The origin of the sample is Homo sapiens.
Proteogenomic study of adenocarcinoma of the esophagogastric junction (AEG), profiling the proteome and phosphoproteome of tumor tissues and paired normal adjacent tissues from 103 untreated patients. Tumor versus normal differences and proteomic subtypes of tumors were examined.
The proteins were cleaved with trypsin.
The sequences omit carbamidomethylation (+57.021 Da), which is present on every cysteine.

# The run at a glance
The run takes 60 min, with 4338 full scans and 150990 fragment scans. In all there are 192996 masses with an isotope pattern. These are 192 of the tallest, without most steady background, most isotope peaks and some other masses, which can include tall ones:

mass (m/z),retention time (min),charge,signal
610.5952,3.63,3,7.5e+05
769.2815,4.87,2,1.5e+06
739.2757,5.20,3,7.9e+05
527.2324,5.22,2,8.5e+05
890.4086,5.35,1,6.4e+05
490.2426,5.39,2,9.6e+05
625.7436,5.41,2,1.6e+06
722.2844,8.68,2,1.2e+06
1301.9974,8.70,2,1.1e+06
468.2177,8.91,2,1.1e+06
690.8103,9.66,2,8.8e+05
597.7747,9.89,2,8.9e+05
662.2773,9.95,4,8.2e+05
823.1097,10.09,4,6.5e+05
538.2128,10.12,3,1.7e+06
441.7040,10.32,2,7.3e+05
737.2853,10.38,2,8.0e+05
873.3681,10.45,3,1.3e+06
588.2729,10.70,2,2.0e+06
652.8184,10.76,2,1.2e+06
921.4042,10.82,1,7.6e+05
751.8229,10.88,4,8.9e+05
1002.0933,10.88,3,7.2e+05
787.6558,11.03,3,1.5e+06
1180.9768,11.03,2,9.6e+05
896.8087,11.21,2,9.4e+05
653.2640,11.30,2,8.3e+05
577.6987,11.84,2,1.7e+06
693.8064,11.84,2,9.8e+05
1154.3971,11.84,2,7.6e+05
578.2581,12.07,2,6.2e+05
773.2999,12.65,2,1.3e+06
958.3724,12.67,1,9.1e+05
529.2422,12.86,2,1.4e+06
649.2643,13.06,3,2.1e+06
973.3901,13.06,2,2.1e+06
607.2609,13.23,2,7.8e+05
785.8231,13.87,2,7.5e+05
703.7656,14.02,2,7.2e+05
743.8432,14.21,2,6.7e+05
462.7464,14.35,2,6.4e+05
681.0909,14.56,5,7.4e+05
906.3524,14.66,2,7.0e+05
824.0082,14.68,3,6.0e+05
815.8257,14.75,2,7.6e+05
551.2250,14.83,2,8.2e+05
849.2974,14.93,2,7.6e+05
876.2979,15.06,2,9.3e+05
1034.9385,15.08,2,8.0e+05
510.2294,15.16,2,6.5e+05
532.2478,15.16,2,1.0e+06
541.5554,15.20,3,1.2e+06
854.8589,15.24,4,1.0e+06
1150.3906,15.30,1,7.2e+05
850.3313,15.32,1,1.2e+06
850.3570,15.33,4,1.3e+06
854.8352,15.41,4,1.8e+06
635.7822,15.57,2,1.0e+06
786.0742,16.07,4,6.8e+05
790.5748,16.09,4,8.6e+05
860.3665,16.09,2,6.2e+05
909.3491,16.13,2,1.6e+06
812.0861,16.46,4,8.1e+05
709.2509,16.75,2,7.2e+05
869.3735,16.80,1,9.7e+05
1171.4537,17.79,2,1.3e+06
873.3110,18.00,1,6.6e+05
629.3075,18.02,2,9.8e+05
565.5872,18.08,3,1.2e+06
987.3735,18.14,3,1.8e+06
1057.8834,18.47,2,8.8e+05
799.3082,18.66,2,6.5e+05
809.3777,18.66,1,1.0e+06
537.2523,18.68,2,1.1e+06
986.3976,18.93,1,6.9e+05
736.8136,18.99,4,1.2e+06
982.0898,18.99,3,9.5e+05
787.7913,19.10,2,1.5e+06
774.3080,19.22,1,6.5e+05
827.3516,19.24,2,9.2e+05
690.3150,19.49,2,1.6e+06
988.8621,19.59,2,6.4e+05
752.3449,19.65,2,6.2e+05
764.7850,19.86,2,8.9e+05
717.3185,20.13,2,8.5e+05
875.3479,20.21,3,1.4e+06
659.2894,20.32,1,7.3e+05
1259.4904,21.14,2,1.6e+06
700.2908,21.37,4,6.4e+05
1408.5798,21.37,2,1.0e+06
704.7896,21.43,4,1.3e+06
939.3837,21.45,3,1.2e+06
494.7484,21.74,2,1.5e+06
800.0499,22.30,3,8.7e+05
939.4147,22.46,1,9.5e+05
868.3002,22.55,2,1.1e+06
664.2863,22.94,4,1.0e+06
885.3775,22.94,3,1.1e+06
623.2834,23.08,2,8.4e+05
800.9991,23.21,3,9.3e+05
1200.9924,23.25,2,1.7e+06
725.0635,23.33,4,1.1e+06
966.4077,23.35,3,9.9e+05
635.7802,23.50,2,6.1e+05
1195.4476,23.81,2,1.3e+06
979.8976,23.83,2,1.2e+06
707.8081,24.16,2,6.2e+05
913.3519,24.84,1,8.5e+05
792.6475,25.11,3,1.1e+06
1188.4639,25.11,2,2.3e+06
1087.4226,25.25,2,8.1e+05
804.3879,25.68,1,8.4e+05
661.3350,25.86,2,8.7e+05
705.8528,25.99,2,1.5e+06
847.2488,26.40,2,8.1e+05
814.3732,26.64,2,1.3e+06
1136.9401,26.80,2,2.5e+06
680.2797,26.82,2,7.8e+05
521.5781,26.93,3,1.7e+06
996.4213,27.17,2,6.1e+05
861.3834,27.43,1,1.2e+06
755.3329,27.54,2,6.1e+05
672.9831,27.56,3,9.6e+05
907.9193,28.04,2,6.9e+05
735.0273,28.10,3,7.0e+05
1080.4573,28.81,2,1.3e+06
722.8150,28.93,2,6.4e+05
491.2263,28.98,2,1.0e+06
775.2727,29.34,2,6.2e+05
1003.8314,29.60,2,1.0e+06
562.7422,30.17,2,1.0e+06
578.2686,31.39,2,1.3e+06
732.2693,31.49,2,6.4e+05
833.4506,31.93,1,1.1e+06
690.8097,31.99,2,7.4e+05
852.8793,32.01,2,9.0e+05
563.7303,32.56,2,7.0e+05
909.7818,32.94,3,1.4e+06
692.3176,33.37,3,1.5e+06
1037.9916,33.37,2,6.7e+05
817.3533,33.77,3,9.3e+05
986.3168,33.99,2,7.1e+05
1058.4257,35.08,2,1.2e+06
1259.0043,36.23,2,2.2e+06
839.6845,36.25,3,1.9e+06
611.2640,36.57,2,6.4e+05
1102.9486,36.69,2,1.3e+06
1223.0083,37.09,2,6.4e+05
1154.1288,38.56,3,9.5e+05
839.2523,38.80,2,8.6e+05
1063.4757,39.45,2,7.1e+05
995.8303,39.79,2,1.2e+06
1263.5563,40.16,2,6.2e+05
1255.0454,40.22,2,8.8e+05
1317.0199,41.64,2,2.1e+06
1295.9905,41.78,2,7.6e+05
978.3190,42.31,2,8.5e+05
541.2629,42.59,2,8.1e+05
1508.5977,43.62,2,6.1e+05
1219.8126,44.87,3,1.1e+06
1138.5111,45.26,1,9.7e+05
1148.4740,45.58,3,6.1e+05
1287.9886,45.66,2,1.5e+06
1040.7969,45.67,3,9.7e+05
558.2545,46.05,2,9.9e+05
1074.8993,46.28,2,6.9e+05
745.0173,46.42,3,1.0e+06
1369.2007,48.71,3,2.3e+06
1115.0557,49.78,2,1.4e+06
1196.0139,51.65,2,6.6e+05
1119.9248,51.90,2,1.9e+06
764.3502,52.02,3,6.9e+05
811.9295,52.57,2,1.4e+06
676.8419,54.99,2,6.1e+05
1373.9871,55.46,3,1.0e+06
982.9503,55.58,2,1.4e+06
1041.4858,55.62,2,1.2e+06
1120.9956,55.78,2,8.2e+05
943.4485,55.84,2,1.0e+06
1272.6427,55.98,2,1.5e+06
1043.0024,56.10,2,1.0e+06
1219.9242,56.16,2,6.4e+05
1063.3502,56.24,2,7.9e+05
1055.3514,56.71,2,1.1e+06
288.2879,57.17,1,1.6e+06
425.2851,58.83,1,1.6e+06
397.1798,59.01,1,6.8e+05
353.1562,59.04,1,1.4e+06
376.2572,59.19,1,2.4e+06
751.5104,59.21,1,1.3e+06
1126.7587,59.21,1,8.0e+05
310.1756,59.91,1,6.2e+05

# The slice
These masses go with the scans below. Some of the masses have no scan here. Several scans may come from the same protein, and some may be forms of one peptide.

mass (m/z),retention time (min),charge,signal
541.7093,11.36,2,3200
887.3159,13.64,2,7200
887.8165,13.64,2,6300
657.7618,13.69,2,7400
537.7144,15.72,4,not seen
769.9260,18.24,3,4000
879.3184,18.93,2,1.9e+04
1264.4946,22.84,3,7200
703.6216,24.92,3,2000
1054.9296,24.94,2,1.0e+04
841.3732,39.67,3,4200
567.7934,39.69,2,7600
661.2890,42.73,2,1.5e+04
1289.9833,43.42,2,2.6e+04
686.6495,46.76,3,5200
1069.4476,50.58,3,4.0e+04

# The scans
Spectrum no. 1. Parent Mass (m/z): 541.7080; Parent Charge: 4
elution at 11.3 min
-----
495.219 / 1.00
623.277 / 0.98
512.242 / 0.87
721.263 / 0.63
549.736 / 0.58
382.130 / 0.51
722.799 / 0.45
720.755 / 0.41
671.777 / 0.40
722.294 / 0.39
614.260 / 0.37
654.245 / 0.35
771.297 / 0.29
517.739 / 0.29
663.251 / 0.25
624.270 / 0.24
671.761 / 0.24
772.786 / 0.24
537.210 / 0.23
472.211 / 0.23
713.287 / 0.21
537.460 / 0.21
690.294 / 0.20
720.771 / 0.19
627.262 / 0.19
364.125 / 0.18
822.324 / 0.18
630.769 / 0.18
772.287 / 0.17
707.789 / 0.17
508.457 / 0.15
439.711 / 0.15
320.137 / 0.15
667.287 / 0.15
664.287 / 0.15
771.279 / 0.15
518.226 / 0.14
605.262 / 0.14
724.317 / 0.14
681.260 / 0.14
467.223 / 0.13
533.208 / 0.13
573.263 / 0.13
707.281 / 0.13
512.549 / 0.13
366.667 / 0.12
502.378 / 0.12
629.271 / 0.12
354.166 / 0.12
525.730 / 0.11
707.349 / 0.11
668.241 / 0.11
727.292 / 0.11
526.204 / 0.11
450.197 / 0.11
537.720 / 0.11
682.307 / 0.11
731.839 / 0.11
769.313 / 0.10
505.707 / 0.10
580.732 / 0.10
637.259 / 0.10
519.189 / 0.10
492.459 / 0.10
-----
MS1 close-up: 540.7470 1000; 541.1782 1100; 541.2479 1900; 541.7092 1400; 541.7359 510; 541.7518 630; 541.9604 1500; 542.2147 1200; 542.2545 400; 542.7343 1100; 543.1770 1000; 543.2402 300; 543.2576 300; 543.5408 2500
Peak identities: 364.125 [b3-H2O] | 382.130 [b3] | 467.223 [a4] | 495.219 [b4] | 537.210 [precursor-H2O 4+] | 537.460 [precursor-NH3 4+] | 549.736 [y9-H3PO4 2+] | 605.262 [b5-H2O] | 614.260 [y10-H3PO4 2+] | 623.277 [b5] | 654.245 [y10-H2O 2+] | 663.251 [y10 2+] | 671.777 [y11-H3PO4 2+] | 720.771 [y11 2+] | 722.294 [y12-H3PO4 2+] | 722.799 [y12-H3PO4 2+ M+1] | 724.317 [b6] | 771.279 [y12 2+] | 822.324 [b7-NH3]
Best candidate: HEDLQTDESS(+79.97)M(+15.99)DDRHPR, about even, 50% or HEDLQTDES(+79.97)SM(+15.99)DDRHPR, about even, 40%
The peaks do not settle the modification site.
Protein: Ran-binding protein 10 (RANBP10, Q6VN20)

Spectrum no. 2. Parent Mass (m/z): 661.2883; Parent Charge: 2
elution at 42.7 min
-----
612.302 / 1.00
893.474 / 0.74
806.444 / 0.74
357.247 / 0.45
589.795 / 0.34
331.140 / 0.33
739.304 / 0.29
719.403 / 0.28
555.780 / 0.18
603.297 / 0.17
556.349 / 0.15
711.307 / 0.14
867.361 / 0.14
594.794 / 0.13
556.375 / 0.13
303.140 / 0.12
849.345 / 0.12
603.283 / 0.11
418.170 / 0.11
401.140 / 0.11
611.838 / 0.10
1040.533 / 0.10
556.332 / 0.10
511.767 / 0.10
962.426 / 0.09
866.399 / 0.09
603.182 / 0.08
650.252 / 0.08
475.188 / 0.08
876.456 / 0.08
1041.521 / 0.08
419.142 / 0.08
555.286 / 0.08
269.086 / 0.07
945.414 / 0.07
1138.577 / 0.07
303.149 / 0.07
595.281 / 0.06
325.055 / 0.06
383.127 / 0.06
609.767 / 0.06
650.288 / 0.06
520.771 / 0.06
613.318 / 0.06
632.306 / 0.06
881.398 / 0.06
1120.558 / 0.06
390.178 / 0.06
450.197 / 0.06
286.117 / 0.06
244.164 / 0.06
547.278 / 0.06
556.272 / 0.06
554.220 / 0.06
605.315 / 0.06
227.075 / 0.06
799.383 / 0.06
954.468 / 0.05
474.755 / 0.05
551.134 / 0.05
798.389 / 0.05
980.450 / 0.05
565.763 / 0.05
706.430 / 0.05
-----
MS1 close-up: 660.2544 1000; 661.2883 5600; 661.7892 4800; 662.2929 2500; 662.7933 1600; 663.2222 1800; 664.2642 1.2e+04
Peak identities: 244.164 [y2] | 331.140 [b3-H3PO4] | 357.247 [y3] | 418.170 [b4-H3PO4] | 450.197 [internal SYAQ] | 511.767 [y9-H2O 2+] | 520.771 [y9 2+] | 555.286 [y10-H3PO4 2+] | 556.349 [y5] | 603.182 [b5] | 612.302 [precursor-H3PO4 2+] | 719.403 [y6] | 739.304 [b7-H3PO4] | 806.444 [y7] | 867.361 [b8-H3PO4] | 876.456 [y8-NH3] | 893.474 [y8] | 980.450 [b9-H3PO4] | 1040.533 [y9]
Best candidate: NS(+79.97)FSSYAQLPK, almost certain, 99%
Protein: Spermatogenesis-defective protein 39 homolog (VIPAS39, Q9H9C1)

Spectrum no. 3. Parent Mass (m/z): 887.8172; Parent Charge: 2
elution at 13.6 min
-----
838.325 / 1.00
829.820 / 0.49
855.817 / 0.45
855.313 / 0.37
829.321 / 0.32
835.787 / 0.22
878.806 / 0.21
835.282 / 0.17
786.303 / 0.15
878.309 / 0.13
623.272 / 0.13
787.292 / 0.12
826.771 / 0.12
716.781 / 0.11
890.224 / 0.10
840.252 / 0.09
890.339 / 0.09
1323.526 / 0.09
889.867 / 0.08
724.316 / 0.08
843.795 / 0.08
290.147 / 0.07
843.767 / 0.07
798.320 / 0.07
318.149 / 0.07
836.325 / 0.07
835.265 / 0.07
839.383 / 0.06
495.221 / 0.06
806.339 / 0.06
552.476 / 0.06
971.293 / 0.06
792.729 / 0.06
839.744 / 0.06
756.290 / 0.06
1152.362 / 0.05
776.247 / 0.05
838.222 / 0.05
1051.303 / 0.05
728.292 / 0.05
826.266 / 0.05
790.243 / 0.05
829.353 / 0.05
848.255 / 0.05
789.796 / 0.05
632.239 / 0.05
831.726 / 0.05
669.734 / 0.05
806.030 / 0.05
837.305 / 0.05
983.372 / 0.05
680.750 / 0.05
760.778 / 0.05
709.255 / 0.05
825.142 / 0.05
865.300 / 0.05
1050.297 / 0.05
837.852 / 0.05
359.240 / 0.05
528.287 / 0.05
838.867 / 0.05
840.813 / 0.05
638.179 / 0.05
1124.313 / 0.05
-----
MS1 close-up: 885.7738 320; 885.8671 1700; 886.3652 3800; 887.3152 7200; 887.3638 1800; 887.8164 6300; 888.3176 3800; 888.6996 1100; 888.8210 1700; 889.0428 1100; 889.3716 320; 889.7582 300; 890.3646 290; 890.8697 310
Peak identities: 290.147 [y2] | 495.221 [b4] | 623.272 [b5] | 724.316 [b6] | 837.305 [y7-H3PO4] | 838.325 [precursor-H3PO4 2+] | 855.313 [precursor-CH4SO 2+] | 855.817 [precursor-CH4SO 2+ M+1] | 878.309 [precursor-H2O 2+] | 878.806 [precursor-NH3 2+] | 1050.297 [y8] | 1051.303 [y8 M+1]
Best candidate: HEDLQTDESS(+79.97)M(+15.99)DDR picked at isotope +1, less likely, 15% or HEDLQT(+79.97)DESSM(+15.99)DDR picked at isotope +1, less likely, 10% or HEDLQTDES(+79.97)SM(+15.99)DDR picked at isotope +1, less likely, 10% or other, more likely than not, 65%
The peaks do not settle the modification site.
Protein: Ran-binding protein 10 (RANBP10, Q6VN20), if the peptide is right

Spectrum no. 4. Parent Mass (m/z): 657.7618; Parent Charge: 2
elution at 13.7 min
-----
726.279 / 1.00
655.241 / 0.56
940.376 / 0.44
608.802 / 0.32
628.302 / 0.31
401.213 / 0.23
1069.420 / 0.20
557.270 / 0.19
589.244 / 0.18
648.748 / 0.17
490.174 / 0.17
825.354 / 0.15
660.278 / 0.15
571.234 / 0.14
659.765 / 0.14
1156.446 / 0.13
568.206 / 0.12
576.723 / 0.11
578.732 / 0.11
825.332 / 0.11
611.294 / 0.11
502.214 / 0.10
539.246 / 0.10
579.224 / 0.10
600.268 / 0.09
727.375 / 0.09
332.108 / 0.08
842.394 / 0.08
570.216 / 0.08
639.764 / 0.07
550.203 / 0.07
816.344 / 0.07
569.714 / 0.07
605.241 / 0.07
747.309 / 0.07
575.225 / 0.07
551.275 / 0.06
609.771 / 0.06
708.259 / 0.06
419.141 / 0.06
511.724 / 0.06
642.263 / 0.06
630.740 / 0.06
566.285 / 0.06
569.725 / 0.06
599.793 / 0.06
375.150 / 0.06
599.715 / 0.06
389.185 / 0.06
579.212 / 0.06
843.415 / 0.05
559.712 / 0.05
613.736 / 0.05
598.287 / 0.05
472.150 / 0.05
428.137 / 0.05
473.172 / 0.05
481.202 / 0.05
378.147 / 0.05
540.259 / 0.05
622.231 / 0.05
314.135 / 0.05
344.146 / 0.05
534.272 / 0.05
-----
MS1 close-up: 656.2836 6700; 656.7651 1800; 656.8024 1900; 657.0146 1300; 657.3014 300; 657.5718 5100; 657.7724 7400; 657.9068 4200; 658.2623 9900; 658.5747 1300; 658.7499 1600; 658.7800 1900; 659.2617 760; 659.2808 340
Peak identities: 332.108 [internal SED] | 344.146 [internal EDV] | 375.150 [b4] | 401.213 [y3] | 419.141 [internal SSED] | 490.174 [b5] | 550.203 [y4-H2O] | 557.270 [y5-H3PO4] | 568.206 [y4] | 569.725 [y10-H2O 2+] | 570.216 [y10-NH3 2+] | 571.234 [b6-H2O] | 578.732 [y10 2+] | 589.244 [b6] | 613.736 [y11-NH3 2+] | 628.302 [y6-H3PO4] | 642.263 [b7-H2O] | 648.748 [precursor-H2O 2+] | 655.241 [y5] | 660.278 [b7] | 708.259 [y6-H2O] | 726.279 [y6] | 727.375 [y7-H3PO4] | 747.309 [b8] | 816.344 [b9-H3PO4] | 825.354 [y7] | 842.394 [y8-H3PO4] | 940.376 [y8] | 1069.420 [y9] | 1156.446 [y10]
Best candidate: ASSEDVASS(+79.97)PER, almost certain, 99%
Protein: Leucine-rich melanocyte differentiation-associated protein (LRMDA, Q9H2I8)

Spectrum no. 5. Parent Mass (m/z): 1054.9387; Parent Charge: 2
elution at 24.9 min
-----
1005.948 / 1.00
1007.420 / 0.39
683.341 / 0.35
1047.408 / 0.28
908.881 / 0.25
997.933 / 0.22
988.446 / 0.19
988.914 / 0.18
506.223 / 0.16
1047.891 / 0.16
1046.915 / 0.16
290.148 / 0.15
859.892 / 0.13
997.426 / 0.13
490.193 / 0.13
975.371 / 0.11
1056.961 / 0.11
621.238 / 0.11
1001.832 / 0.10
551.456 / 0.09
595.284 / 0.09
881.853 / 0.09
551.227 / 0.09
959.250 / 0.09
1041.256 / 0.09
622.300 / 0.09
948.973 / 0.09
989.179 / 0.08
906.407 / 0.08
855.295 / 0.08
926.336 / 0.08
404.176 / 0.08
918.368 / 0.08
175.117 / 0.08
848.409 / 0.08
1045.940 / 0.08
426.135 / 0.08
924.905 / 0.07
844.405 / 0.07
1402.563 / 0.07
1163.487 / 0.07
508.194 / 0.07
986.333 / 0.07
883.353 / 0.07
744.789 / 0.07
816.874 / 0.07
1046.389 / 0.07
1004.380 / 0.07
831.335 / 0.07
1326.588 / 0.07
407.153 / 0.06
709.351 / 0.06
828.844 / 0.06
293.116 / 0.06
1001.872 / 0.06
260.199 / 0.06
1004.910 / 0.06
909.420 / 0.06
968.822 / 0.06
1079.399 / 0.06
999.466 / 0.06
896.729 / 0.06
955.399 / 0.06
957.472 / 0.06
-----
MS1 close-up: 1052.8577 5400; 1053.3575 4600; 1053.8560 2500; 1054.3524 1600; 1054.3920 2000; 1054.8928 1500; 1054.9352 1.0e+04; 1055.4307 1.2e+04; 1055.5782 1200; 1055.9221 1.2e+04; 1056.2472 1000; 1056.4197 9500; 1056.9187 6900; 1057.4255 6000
Peak identities: 175.117 [y1] | 290.148 [y2] | 293.116 [b2] | 490.193 [b4-H2O] | 506.223 [y4] | 621.238 [y5] | 744.789 [y12 2+] | 848.409 [y7] | 859.892 [y15-H3PO4 2+] | 908.881 [y15 2+] | 986.333 [b8-NH3] | 1005.948 [precursor-H3PO4 2+] | 1045.940 [precursor-H2O 2+] | 1163.487 [b10-H3PO4]
Best candidate: YESQLS(+79.97)TNEEKVDTDDR, about even, 50% or YESQLST(+79.97)NEEKVDTDDR, less likely, 35%
The peaks do not settle the modification site.
Protein: Zinc transporter ZIP6 (SLC39A6, Q13433)

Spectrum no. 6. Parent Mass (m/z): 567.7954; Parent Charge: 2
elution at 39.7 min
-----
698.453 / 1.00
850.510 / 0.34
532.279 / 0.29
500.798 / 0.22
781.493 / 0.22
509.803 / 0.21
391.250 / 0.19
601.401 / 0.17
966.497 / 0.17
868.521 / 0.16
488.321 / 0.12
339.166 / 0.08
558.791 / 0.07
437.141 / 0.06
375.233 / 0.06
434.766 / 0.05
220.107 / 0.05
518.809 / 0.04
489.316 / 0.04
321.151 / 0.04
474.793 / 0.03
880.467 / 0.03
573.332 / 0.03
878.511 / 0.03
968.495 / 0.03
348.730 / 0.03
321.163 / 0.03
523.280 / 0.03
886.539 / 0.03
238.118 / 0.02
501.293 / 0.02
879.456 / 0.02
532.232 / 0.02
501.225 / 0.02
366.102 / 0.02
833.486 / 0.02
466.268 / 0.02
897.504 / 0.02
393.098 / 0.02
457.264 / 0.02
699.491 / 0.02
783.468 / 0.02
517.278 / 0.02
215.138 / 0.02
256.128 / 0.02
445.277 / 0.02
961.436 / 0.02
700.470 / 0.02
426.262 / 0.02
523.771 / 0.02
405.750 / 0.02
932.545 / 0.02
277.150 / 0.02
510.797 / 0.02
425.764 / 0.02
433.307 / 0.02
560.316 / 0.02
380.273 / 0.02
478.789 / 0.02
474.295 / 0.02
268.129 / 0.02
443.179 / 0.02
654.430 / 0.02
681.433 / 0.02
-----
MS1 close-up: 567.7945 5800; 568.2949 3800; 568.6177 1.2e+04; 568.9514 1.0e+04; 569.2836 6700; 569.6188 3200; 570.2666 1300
Peak identities: 215.138 [internal LT] | 238.118 [b3-H2O] | 256.128 [b3] | 339.166 [b4-H3PO4] | 366.102 [internal PST(+79.97)] | 375.233 [y3] | 391.250 [y7-H3PO4 2+] | 434.766 [y8-H3PO4 2+] | 437.141 [b4] | 488.321 [y4] | 518.809 [precursor-H3PO4 2+] | 532.279 [y9 2+] | 558.791 [precursor-H2O 2+] | 601.401 [y5] | 698.453 [y6] | 781.493 [y7-H3PO4] | 868.521 [y8-H3PO4] | 966.497 [y8]
Best candidate: APST(+79.97)PLLTVR, almost certain, 99%
Protein: Eukaryotic translation initiation factor 2A (EIF2A, Q9BY44)

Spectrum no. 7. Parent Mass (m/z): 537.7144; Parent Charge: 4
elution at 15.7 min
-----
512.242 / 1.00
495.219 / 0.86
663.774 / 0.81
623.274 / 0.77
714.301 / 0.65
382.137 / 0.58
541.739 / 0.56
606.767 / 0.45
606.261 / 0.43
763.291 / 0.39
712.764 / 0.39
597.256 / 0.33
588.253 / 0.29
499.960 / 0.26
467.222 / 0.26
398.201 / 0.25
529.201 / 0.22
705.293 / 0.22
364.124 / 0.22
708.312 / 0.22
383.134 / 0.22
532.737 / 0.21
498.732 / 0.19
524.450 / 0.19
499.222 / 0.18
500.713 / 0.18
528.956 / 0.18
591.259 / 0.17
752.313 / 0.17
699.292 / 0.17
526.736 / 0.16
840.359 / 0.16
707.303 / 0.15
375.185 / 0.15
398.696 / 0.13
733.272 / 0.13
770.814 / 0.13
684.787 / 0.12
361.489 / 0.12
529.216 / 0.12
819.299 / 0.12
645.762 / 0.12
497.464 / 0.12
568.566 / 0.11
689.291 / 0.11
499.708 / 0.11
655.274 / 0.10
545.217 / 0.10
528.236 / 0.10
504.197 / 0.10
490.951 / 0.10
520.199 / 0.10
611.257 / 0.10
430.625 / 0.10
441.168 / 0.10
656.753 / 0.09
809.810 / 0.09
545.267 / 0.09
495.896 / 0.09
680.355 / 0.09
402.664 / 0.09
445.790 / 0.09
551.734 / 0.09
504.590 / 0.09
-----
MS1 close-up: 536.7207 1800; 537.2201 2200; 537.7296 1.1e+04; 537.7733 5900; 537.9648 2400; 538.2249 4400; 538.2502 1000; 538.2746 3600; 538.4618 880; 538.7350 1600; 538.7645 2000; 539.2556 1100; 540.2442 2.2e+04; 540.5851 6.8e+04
Peak identities: 364.124 [b3-H2O] | 382.137 [b3] | 398.201 [y6 2+] | 467.222 [a4] | 495.219 [b4] | 541.739 [y9-H3PO4 2+] | 606.261 [b5-NH3] | 623.274 [b5] | 663.774 [y11-H3PO4 2+] | 680.355 [y5] | 707.303 [b6-NH3] | 712.764 [y11 2+] | 714.301 [y12-H3PO4 2+] | 763.291 [y12 2+]
Best candidate: HEDLQTDES(+79.97)SMDDRHPR, about even, 50% or HEDLQTDESS(+79.97)MDDRHPR, about even, 40%
The peaks do not settle the modification site.
Protein: Ran-binding protein 10 (RANBP10, Q6VN20)

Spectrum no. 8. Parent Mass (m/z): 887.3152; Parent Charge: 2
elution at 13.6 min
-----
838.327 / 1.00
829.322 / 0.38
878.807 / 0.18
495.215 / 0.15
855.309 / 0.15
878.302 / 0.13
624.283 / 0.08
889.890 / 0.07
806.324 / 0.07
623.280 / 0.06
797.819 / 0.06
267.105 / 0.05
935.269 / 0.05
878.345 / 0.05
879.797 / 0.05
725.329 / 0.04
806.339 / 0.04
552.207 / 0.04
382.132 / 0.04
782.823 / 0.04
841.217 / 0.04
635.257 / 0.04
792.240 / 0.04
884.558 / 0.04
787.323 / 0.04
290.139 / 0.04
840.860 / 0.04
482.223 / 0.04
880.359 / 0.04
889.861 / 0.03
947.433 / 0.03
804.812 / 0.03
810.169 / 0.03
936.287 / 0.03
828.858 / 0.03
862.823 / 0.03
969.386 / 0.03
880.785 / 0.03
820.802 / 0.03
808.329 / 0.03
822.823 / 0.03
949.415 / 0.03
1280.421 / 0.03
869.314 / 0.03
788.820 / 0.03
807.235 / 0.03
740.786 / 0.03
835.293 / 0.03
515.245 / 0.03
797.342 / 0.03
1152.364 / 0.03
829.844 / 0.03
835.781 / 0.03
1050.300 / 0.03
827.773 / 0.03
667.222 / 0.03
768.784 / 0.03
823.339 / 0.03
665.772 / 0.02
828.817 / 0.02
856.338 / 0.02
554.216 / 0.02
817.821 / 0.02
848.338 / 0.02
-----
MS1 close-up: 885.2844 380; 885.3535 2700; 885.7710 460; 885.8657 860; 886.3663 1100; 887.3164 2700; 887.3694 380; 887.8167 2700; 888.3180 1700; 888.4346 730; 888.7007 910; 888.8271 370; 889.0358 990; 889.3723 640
Peak identities: 267.105 [b2] | 290.139 [y2] | 382.132 [b3] | 495.215 [b4] | 552.207 [y4] | 623.280 [b5] | 838.327 [precursor-H3PO4 2+] | 855.309 [precursor-CH4SO 2+] | 878.302 [precursor-H2O 2+] | 878.807 [precursor-NH3 2+] | 935.269 [y7] | 1050.300 [y8]
Best candidate: HEDLQTDESS(+79.97)M(+15.99)DDR, about even, 40% or HEDLQT(+79.97)DESSM(+15.99)DDR, less likely, 35% or HEDLQTDES(+79.97)SM(+15.99)DDR, less likely, 25%
The peaks do not settle the modification site.
Protein: Ran-binding protein 10 (RANBP10, Q6VN20)

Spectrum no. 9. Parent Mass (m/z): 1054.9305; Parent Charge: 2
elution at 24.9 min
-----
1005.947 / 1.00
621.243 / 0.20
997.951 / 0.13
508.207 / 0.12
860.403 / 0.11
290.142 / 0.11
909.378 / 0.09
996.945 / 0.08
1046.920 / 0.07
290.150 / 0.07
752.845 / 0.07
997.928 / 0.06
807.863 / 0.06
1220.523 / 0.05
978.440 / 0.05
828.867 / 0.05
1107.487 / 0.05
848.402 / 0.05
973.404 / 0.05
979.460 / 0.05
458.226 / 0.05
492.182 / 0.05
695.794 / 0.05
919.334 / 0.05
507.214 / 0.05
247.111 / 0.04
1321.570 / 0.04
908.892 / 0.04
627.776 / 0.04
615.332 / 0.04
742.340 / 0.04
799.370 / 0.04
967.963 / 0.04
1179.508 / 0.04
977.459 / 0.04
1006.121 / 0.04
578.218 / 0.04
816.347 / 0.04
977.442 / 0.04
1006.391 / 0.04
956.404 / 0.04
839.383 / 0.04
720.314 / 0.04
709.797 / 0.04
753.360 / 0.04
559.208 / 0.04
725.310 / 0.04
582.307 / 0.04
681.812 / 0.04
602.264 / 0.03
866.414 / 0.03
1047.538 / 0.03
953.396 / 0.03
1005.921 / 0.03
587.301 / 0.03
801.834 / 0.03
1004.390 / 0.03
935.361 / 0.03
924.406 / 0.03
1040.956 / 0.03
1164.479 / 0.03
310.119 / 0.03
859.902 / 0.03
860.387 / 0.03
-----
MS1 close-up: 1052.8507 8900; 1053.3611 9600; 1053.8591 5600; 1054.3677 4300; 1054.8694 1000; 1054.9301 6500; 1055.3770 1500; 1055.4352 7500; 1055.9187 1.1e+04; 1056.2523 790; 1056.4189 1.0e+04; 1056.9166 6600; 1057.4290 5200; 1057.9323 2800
Peak identities: 290.142 [y2] | 508.207 [b4] | 602.264 [y10-NH3 2+] | 621.243 [y5] | 695.794 [y12-H3PO4 2+] | 720.314 [y6] | 848.402 [y7] | 859.902 [y15-H3PO4 2+] | 908.892 [y15 2+] | 924.406 [y16-H3PO4 2+] | 973.404 [y16 2+] | 977.459 [y8] | 1005.947 [precursor-H3PO4 2+] | 1220.523 [y10] | 1321.570 [y11]
Best candidate: YESQLS(+79.97)TNEEKVDTDDR, highly likely, 90% or YESQLST(+79.97)NEEKVDTDDR, less likely, 5%
The peaks do not settle the modification site.
Protein: Zinc transporter ZIP6 (SLC39A6, Q13433)

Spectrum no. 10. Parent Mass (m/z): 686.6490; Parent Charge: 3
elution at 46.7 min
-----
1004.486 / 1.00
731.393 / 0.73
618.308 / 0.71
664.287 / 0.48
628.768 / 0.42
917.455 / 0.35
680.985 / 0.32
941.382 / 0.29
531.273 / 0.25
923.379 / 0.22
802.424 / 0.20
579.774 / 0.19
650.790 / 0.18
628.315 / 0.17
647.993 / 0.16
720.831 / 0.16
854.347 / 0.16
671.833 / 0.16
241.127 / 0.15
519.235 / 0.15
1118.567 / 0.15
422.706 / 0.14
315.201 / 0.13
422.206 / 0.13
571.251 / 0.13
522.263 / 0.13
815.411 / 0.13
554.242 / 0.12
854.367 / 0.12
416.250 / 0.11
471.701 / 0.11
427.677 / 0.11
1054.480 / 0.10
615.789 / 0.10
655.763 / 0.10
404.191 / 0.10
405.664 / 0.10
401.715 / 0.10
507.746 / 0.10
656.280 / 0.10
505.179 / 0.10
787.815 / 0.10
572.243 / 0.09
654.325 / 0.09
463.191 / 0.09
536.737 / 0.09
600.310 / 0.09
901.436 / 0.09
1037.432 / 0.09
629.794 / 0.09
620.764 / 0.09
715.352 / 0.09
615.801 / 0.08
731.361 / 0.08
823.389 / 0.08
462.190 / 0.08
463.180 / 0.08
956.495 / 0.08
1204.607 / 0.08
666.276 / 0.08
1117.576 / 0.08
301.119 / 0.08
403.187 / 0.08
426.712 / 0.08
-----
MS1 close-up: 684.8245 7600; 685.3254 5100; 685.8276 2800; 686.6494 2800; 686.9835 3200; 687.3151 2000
Peak identities: 241.127 [b2-NH3] | 315.201 [y3] | 401.715 [y8 2+] | 416.250 [y4] | 422.206 [b8-H3PO4 2+] | 422.706 [b8-H3PO4 2+ M+1] | 427.677 [b7 2+] | 462.190 [b8-H2O 2+] | 519.235 [b9-NH3 2+] | 522.263 [b10-H3PO4 2+] | 531.273 [y5] | 571.251 [b10 2+] | 579.774 [b11-H3PO4 2+] | 600.310 [y6-H2O] | 618.308 [y6] | 628.315 [b6-H3PO4] | 628.768 [b11 2+] | 655.763 [b12-NH3 2+] | 664.287 [b12 2+] | 671.833 [b13-H3PO4 2+] | 680.985 [precursor-NH3 3+] | 715.352 [b14-H3PO4 2+] | 720.831 [b13 2+] | 731.361 [y14-H2O 2+] | 731.393 [y7] | 802.424 [y8] | 823.389 [b16-H3PO4 2+] | 854.347 [b7] | 917.455 [y9] | 923.379 [b8-H2O] | 941.382 [b8] | 956.495 [b9-H3PO4] | 1004.486 [y10] | 1037.432 [b9-NH3] | 1054.480 [b9] | 1117.576 [y11] | 1204.607 [y12]
Best candidate: TRPGS(+79.97)FQSLSDALSDTPAK, about even, 60% or T(+79.97)RPGSFQSLSDALSDTPAK, less likely, 35%
The peaks do not settle the modification site.
Protein: Spermatogenesis-defective protein 39 homolog (VIPAS39, Q9H9C1)

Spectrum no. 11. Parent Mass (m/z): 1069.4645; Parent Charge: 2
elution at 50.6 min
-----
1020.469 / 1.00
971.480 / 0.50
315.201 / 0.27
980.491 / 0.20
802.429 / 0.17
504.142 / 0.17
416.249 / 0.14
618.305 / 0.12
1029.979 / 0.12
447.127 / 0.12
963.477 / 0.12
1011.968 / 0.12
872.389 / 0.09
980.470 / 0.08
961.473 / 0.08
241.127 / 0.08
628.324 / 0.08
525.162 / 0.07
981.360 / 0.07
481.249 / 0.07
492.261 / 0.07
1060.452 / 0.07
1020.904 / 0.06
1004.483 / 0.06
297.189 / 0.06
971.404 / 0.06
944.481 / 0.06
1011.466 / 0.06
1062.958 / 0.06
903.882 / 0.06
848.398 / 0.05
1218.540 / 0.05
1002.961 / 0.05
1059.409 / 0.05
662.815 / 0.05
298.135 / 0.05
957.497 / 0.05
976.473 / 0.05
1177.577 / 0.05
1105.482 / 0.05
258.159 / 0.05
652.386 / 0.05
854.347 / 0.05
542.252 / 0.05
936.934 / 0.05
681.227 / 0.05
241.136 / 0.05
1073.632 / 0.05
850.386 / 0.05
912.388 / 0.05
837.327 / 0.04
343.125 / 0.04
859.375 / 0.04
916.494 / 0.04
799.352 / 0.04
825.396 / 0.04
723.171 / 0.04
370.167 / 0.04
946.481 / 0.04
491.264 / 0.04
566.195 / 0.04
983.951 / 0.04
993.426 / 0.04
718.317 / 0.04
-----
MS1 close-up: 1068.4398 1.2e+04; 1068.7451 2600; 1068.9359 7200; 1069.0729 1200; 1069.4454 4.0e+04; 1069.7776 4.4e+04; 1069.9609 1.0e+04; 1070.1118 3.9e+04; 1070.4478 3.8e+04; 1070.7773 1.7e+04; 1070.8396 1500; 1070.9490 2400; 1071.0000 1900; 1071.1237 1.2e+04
Peak identities: 241.127 [b2-NH3] | 258.159 [b2] | 297.189 [y3-H2O] | 315.201 [y3] | 416.249 [y4] | 481.249 [b5-H3PO4] | 618.305 [y6] | 628.324 [b6-H3PO4] | 802.429 [y8] | 837.327 [b7-NH3] | 854.347 [b7] | 1004.483 [y10] | 1020.469 [precursor-H3PO4 2+] | 1060.452 [precursor-H2O 2+]
Best candidate: TRPGS(+79.97)FQS(+79.97)LSDALSDTPAK, more likely than not, 75% or T(+79.97)RPGSFQS(+79.97)LSDALSDTPAK, less likely, 20%
The peaks do not settle the modification site.
Protein: Spermatogenesis-defective protein 39 homolog (VIPAS39, Q9H9C1)

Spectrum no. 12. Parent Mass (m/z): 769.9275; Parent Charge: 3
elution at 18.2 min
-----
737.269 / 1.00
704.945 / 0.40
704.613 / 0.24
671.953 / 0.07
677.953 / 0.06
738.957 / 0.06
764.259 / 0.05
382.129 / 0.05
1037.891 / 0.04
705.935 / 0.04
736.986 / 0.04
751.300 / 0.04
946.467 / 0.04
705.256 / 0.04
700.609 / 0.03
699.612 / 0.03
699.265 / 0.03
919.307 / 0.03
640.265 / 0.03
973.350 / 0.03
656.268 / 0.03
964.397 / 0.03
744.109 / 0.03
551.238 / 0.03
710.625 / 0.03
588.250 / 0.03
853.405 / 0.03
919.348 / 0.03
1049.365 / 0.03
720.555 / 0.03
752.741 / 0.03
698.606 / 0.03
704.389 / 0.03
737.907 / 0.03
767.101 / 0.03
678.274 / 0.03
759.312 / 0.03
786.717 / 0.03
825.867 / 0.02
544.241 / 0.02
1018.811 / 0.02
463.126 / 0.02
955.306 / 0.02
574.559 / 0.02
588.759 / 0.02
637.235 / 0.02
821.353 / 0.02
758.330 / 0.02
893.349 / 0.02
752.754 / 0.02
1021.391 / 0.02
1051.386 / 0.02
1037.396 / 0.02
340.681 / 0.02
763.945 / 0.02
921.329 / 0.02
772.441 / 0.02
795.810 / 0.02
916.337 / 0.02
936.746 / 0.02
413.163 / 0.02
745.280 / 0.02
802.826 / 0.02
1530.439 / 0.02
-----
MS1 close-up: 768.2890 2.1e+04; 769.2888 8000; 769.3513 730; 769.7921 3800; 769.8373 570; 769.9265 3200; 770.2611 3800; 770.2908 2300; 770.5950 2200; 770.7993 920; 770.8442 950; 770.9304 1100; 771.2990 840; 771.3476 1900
Peak identities: no ion series assigned
Best candidate: not identified

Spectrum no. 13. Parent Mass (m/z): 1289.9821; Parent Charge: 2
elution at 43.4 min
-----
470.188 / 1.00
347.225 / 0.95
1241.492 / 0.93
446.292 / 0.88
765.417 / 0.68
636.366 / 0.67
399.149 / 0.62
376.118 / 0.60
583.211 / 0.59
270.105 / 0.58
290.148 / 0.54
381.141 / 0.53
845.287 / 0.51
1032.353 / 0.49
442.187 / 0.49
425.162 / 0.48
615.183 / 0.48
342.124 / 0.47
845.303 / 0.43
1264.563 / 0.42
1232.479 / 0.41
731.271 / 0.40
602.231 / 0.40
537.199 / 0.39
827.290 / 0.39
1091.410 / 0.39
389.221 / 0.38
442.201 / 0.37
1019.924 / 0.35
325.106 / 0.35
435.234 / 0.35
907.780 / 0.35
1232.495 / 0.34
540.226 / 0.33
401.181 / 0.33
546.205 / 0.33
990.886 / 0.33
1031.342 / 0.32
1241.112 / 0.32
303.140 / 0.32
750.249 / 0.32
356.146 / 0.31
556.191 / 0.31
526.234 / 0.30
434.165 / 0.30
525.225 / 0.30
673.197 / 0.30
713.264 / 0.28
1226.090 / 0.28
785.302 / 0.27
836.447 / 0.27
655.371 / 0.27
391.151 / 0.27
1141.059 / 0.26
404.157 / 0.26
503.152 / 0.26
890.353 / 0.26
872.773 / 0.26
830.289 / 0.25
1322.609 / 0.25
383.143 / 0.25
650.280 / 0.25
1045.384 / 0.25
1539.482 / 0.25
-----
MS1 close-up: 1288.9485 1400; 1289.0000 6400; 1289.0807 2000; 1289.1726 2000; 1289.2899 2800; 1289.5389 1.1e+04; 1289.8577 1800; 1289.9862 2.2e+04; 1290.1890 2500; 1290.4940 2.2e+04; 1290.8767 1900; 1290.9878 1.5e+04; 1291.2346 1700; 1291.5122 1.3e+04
Peak identities: no ion series assigned
Best candidate: none found

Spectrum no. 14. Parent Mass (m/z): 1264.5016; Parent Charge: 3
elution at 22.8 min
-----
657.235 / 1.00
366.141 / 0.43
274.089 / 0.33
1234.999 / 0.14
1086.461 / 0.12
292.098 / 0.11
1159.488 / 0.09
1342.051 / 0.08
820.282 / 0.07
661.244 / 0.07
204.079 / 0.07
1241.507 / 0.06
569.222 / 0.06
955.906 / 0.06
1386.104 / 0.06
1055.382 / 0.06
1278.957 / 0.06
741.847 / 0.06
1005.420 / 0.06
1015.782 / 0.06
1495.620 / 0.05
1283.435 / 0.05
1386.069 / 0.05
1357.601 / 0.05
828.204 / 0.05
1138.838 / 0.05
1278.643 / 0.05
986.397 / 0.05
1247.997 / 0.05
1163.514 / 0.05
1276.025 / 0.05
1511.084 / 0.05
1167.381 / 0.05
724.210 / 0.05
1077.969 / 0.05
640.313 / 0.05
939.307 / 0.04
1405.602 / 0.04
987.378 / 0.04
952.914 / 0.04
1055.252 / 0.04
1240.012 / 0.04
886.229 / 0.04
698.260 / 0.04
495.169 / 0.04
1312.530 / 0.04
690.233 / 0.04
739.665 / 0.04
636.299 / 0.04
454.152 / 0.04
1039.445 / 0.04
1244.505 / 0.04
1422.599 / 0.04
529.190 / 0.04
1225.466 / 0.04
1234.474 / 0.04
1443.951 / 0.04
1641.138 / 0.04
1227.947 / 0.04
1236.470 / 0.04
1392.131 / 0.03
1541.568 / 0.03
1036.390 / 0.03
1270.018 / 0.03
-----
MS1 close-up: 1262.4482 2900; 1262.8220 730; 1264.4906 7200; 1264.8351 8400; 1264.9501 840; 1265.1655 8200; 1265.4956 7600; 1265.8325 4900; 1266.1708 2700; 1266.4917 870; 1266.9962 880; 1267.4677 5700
Peak identities: no ion series assigned
Best candidate: no peptide assigned

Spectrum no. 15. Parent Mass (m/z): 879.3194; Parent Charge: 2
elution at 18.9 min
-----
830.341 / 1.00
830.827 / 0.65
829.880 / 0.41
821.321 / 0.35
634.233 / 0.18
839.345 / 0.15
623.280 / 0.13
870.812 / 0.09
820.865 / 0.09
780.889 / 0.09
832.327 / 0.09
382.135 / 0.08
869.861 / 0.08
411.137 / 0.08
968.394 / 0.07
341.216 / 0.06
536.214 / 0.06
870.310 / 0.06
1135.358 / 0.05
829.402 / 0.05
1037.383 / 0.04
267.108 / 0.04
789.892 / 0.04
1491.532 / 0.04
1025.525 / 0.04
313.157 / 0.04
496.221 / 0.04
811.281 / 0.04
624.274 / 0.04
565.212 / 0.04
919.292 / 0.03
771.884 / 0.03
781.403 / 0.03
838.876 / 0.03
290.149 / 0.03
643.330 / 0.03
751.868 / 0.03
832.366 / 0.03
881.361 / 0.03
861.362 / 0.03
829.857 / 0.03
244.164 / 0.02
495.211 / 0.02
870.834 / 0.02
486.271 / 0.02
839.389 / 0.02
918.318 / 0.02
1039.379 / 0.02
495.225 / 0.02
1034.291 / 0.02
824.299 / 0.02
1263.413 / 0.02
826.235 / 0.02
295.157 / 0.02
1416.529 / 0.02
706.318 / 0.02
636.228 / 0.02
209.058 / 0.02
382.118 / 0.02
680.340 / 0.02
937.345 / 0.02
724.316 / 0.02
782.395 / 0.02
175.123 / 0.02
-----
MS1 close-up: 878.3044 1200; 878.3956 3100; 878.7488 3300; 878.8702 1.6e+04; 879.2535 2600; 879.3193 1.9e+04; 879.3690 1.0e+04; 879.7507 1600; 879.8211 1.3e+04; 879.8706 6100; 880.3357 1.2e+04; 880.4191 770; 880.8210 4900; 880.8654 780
Peak identities: 267.108 [b2] | 290.149 [y2] | 382.135 [b3] | 495.225 [b4] | 536.214 [y4] | 623.280 [b5] | 706.318 [b6-H2O] | 724.316 [b6] | 821.321 [y7-H3PO4] | 830.341 [precursor-H3PO4 2+] | 839.345 [b7] | 870.310 [precursor-H2O 2+] | 870.812 [precursor-NH3 2+] | 919.292 [y7] | 968.394 [b8] | 1037.383 [y9-H3PO4] | 1135.358 [y9] | 1263.413 [y10] | 1491.532 [y12]
Best candidate: HEDLQTDESS(+79.97)MDDR, about even, 50% or HEDLQTDES(+79.97)SMDDR, about even, 50%
The peaks do not settle the modification site.
Protein: Ran-binding protein 10 (RANBP10, Q6VN20)

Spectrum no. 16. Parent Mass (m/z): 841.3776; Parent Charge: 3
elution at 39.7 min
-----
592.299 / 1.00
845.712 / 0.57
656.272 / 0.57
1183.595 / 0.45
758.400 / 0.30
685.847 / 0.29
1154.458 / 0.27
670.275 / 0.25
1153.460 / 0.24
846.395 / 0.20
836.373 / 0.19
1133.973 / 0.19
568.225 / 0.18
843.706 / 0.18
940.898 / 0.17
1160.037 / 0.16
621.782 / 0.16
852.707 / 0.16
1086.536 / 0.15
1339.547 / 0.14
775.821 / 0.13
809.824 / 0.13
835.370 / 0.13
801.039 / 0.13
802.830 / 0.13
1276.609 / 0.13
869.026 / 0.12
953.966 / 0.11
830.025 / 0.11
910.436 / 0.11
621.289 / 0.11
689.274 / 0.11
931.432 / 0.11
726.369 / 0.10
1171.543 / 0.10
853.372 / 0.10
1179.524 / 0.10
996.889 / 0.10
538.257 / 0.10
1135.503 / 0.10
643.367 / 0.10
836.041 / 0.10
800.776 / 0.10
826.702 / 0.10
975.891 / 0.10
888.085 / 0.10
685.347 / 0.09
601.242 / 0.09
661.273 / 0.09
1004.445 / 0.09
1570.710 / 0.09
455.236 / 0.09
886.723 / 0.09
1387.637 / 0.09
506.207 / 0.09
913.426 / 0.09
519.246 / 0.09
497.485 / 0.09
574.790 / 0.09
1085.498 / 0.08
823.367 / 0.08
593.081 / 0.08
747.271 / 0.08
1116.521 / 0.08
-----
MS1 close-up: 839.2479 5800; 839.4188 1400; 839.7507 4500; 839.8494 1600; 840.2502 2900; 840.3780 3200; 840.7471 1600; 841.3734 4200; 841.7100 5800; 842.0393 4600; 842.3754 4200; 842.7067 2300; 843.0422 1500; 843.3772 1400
Peak identities: no ion series assigned
Best candidate: none found

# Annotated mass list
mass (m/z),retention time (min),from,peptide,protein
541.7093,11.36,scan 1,HEDLQTDESS(+79.97)M(+15.99)DDRHPR (site uncertain),RANBP10
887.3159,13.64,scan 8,HEDLQTDESS(+79.97)M(+15.99)DDR (site uncertain),RANBP10
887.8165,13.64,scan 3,HEDLQTDESS(+79.97)M(+15.99)DDR picked at isotope +1 (only a guess),"RANBP10, if the peptide is right"
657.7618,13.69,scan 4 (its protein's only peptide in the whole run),ASSEDVASS(+79.97)PER,LRMDA (rests on one peptide)
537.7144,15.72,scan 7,HEDLQTDES(+79.97)SMDDRHPR (site uncertain),RANBP10
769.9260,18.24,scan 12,no label,-
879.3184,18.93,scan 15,HEDLQTDESS(+79.97)MDDR (site uncertain),RANBP10
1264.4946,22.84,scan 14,no label,-
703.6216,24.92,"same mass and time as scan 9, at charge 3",YESQLS(+79.97)TNEEKVDTDDR (site uncertain),SLC39A6
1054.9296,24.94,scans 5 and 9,YESQLS(+79.97)TNEEKVDTDDR (site uncertain),SLC39A6
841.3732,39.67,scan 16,no label,-
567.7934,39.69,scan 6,APST(+79.97)PLLTVR,EIF2A
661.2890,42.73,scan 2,NS(+79.97)FSSYAQLPK,VIPAS39
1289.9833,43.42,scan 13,no label,-
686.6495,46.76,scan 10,TRPGS(+79.97)FQSLSDALSDTPAK (site uncertain),VIPAS39
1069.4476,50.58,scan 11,TRPGS(+79.97)FQS(+79.97)LSDALSDTPAK (site uncertain),VIPAS39

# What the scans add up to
- Scans 1, 7, 8 and 15: 2 peptides of Ran-binding protein 10 (RANBP10, Q6VN20). These scans cover residues 481-497 of its 620 residues. Scan 3 may belong here too.
- Scans 2, 10 and 11: 2 peptides of Spermatogenesis-defective protein 39 homolog (VIPAS39, Q9H9C1). These scans cover residues 92-102 and 117-135 of its 493 residues.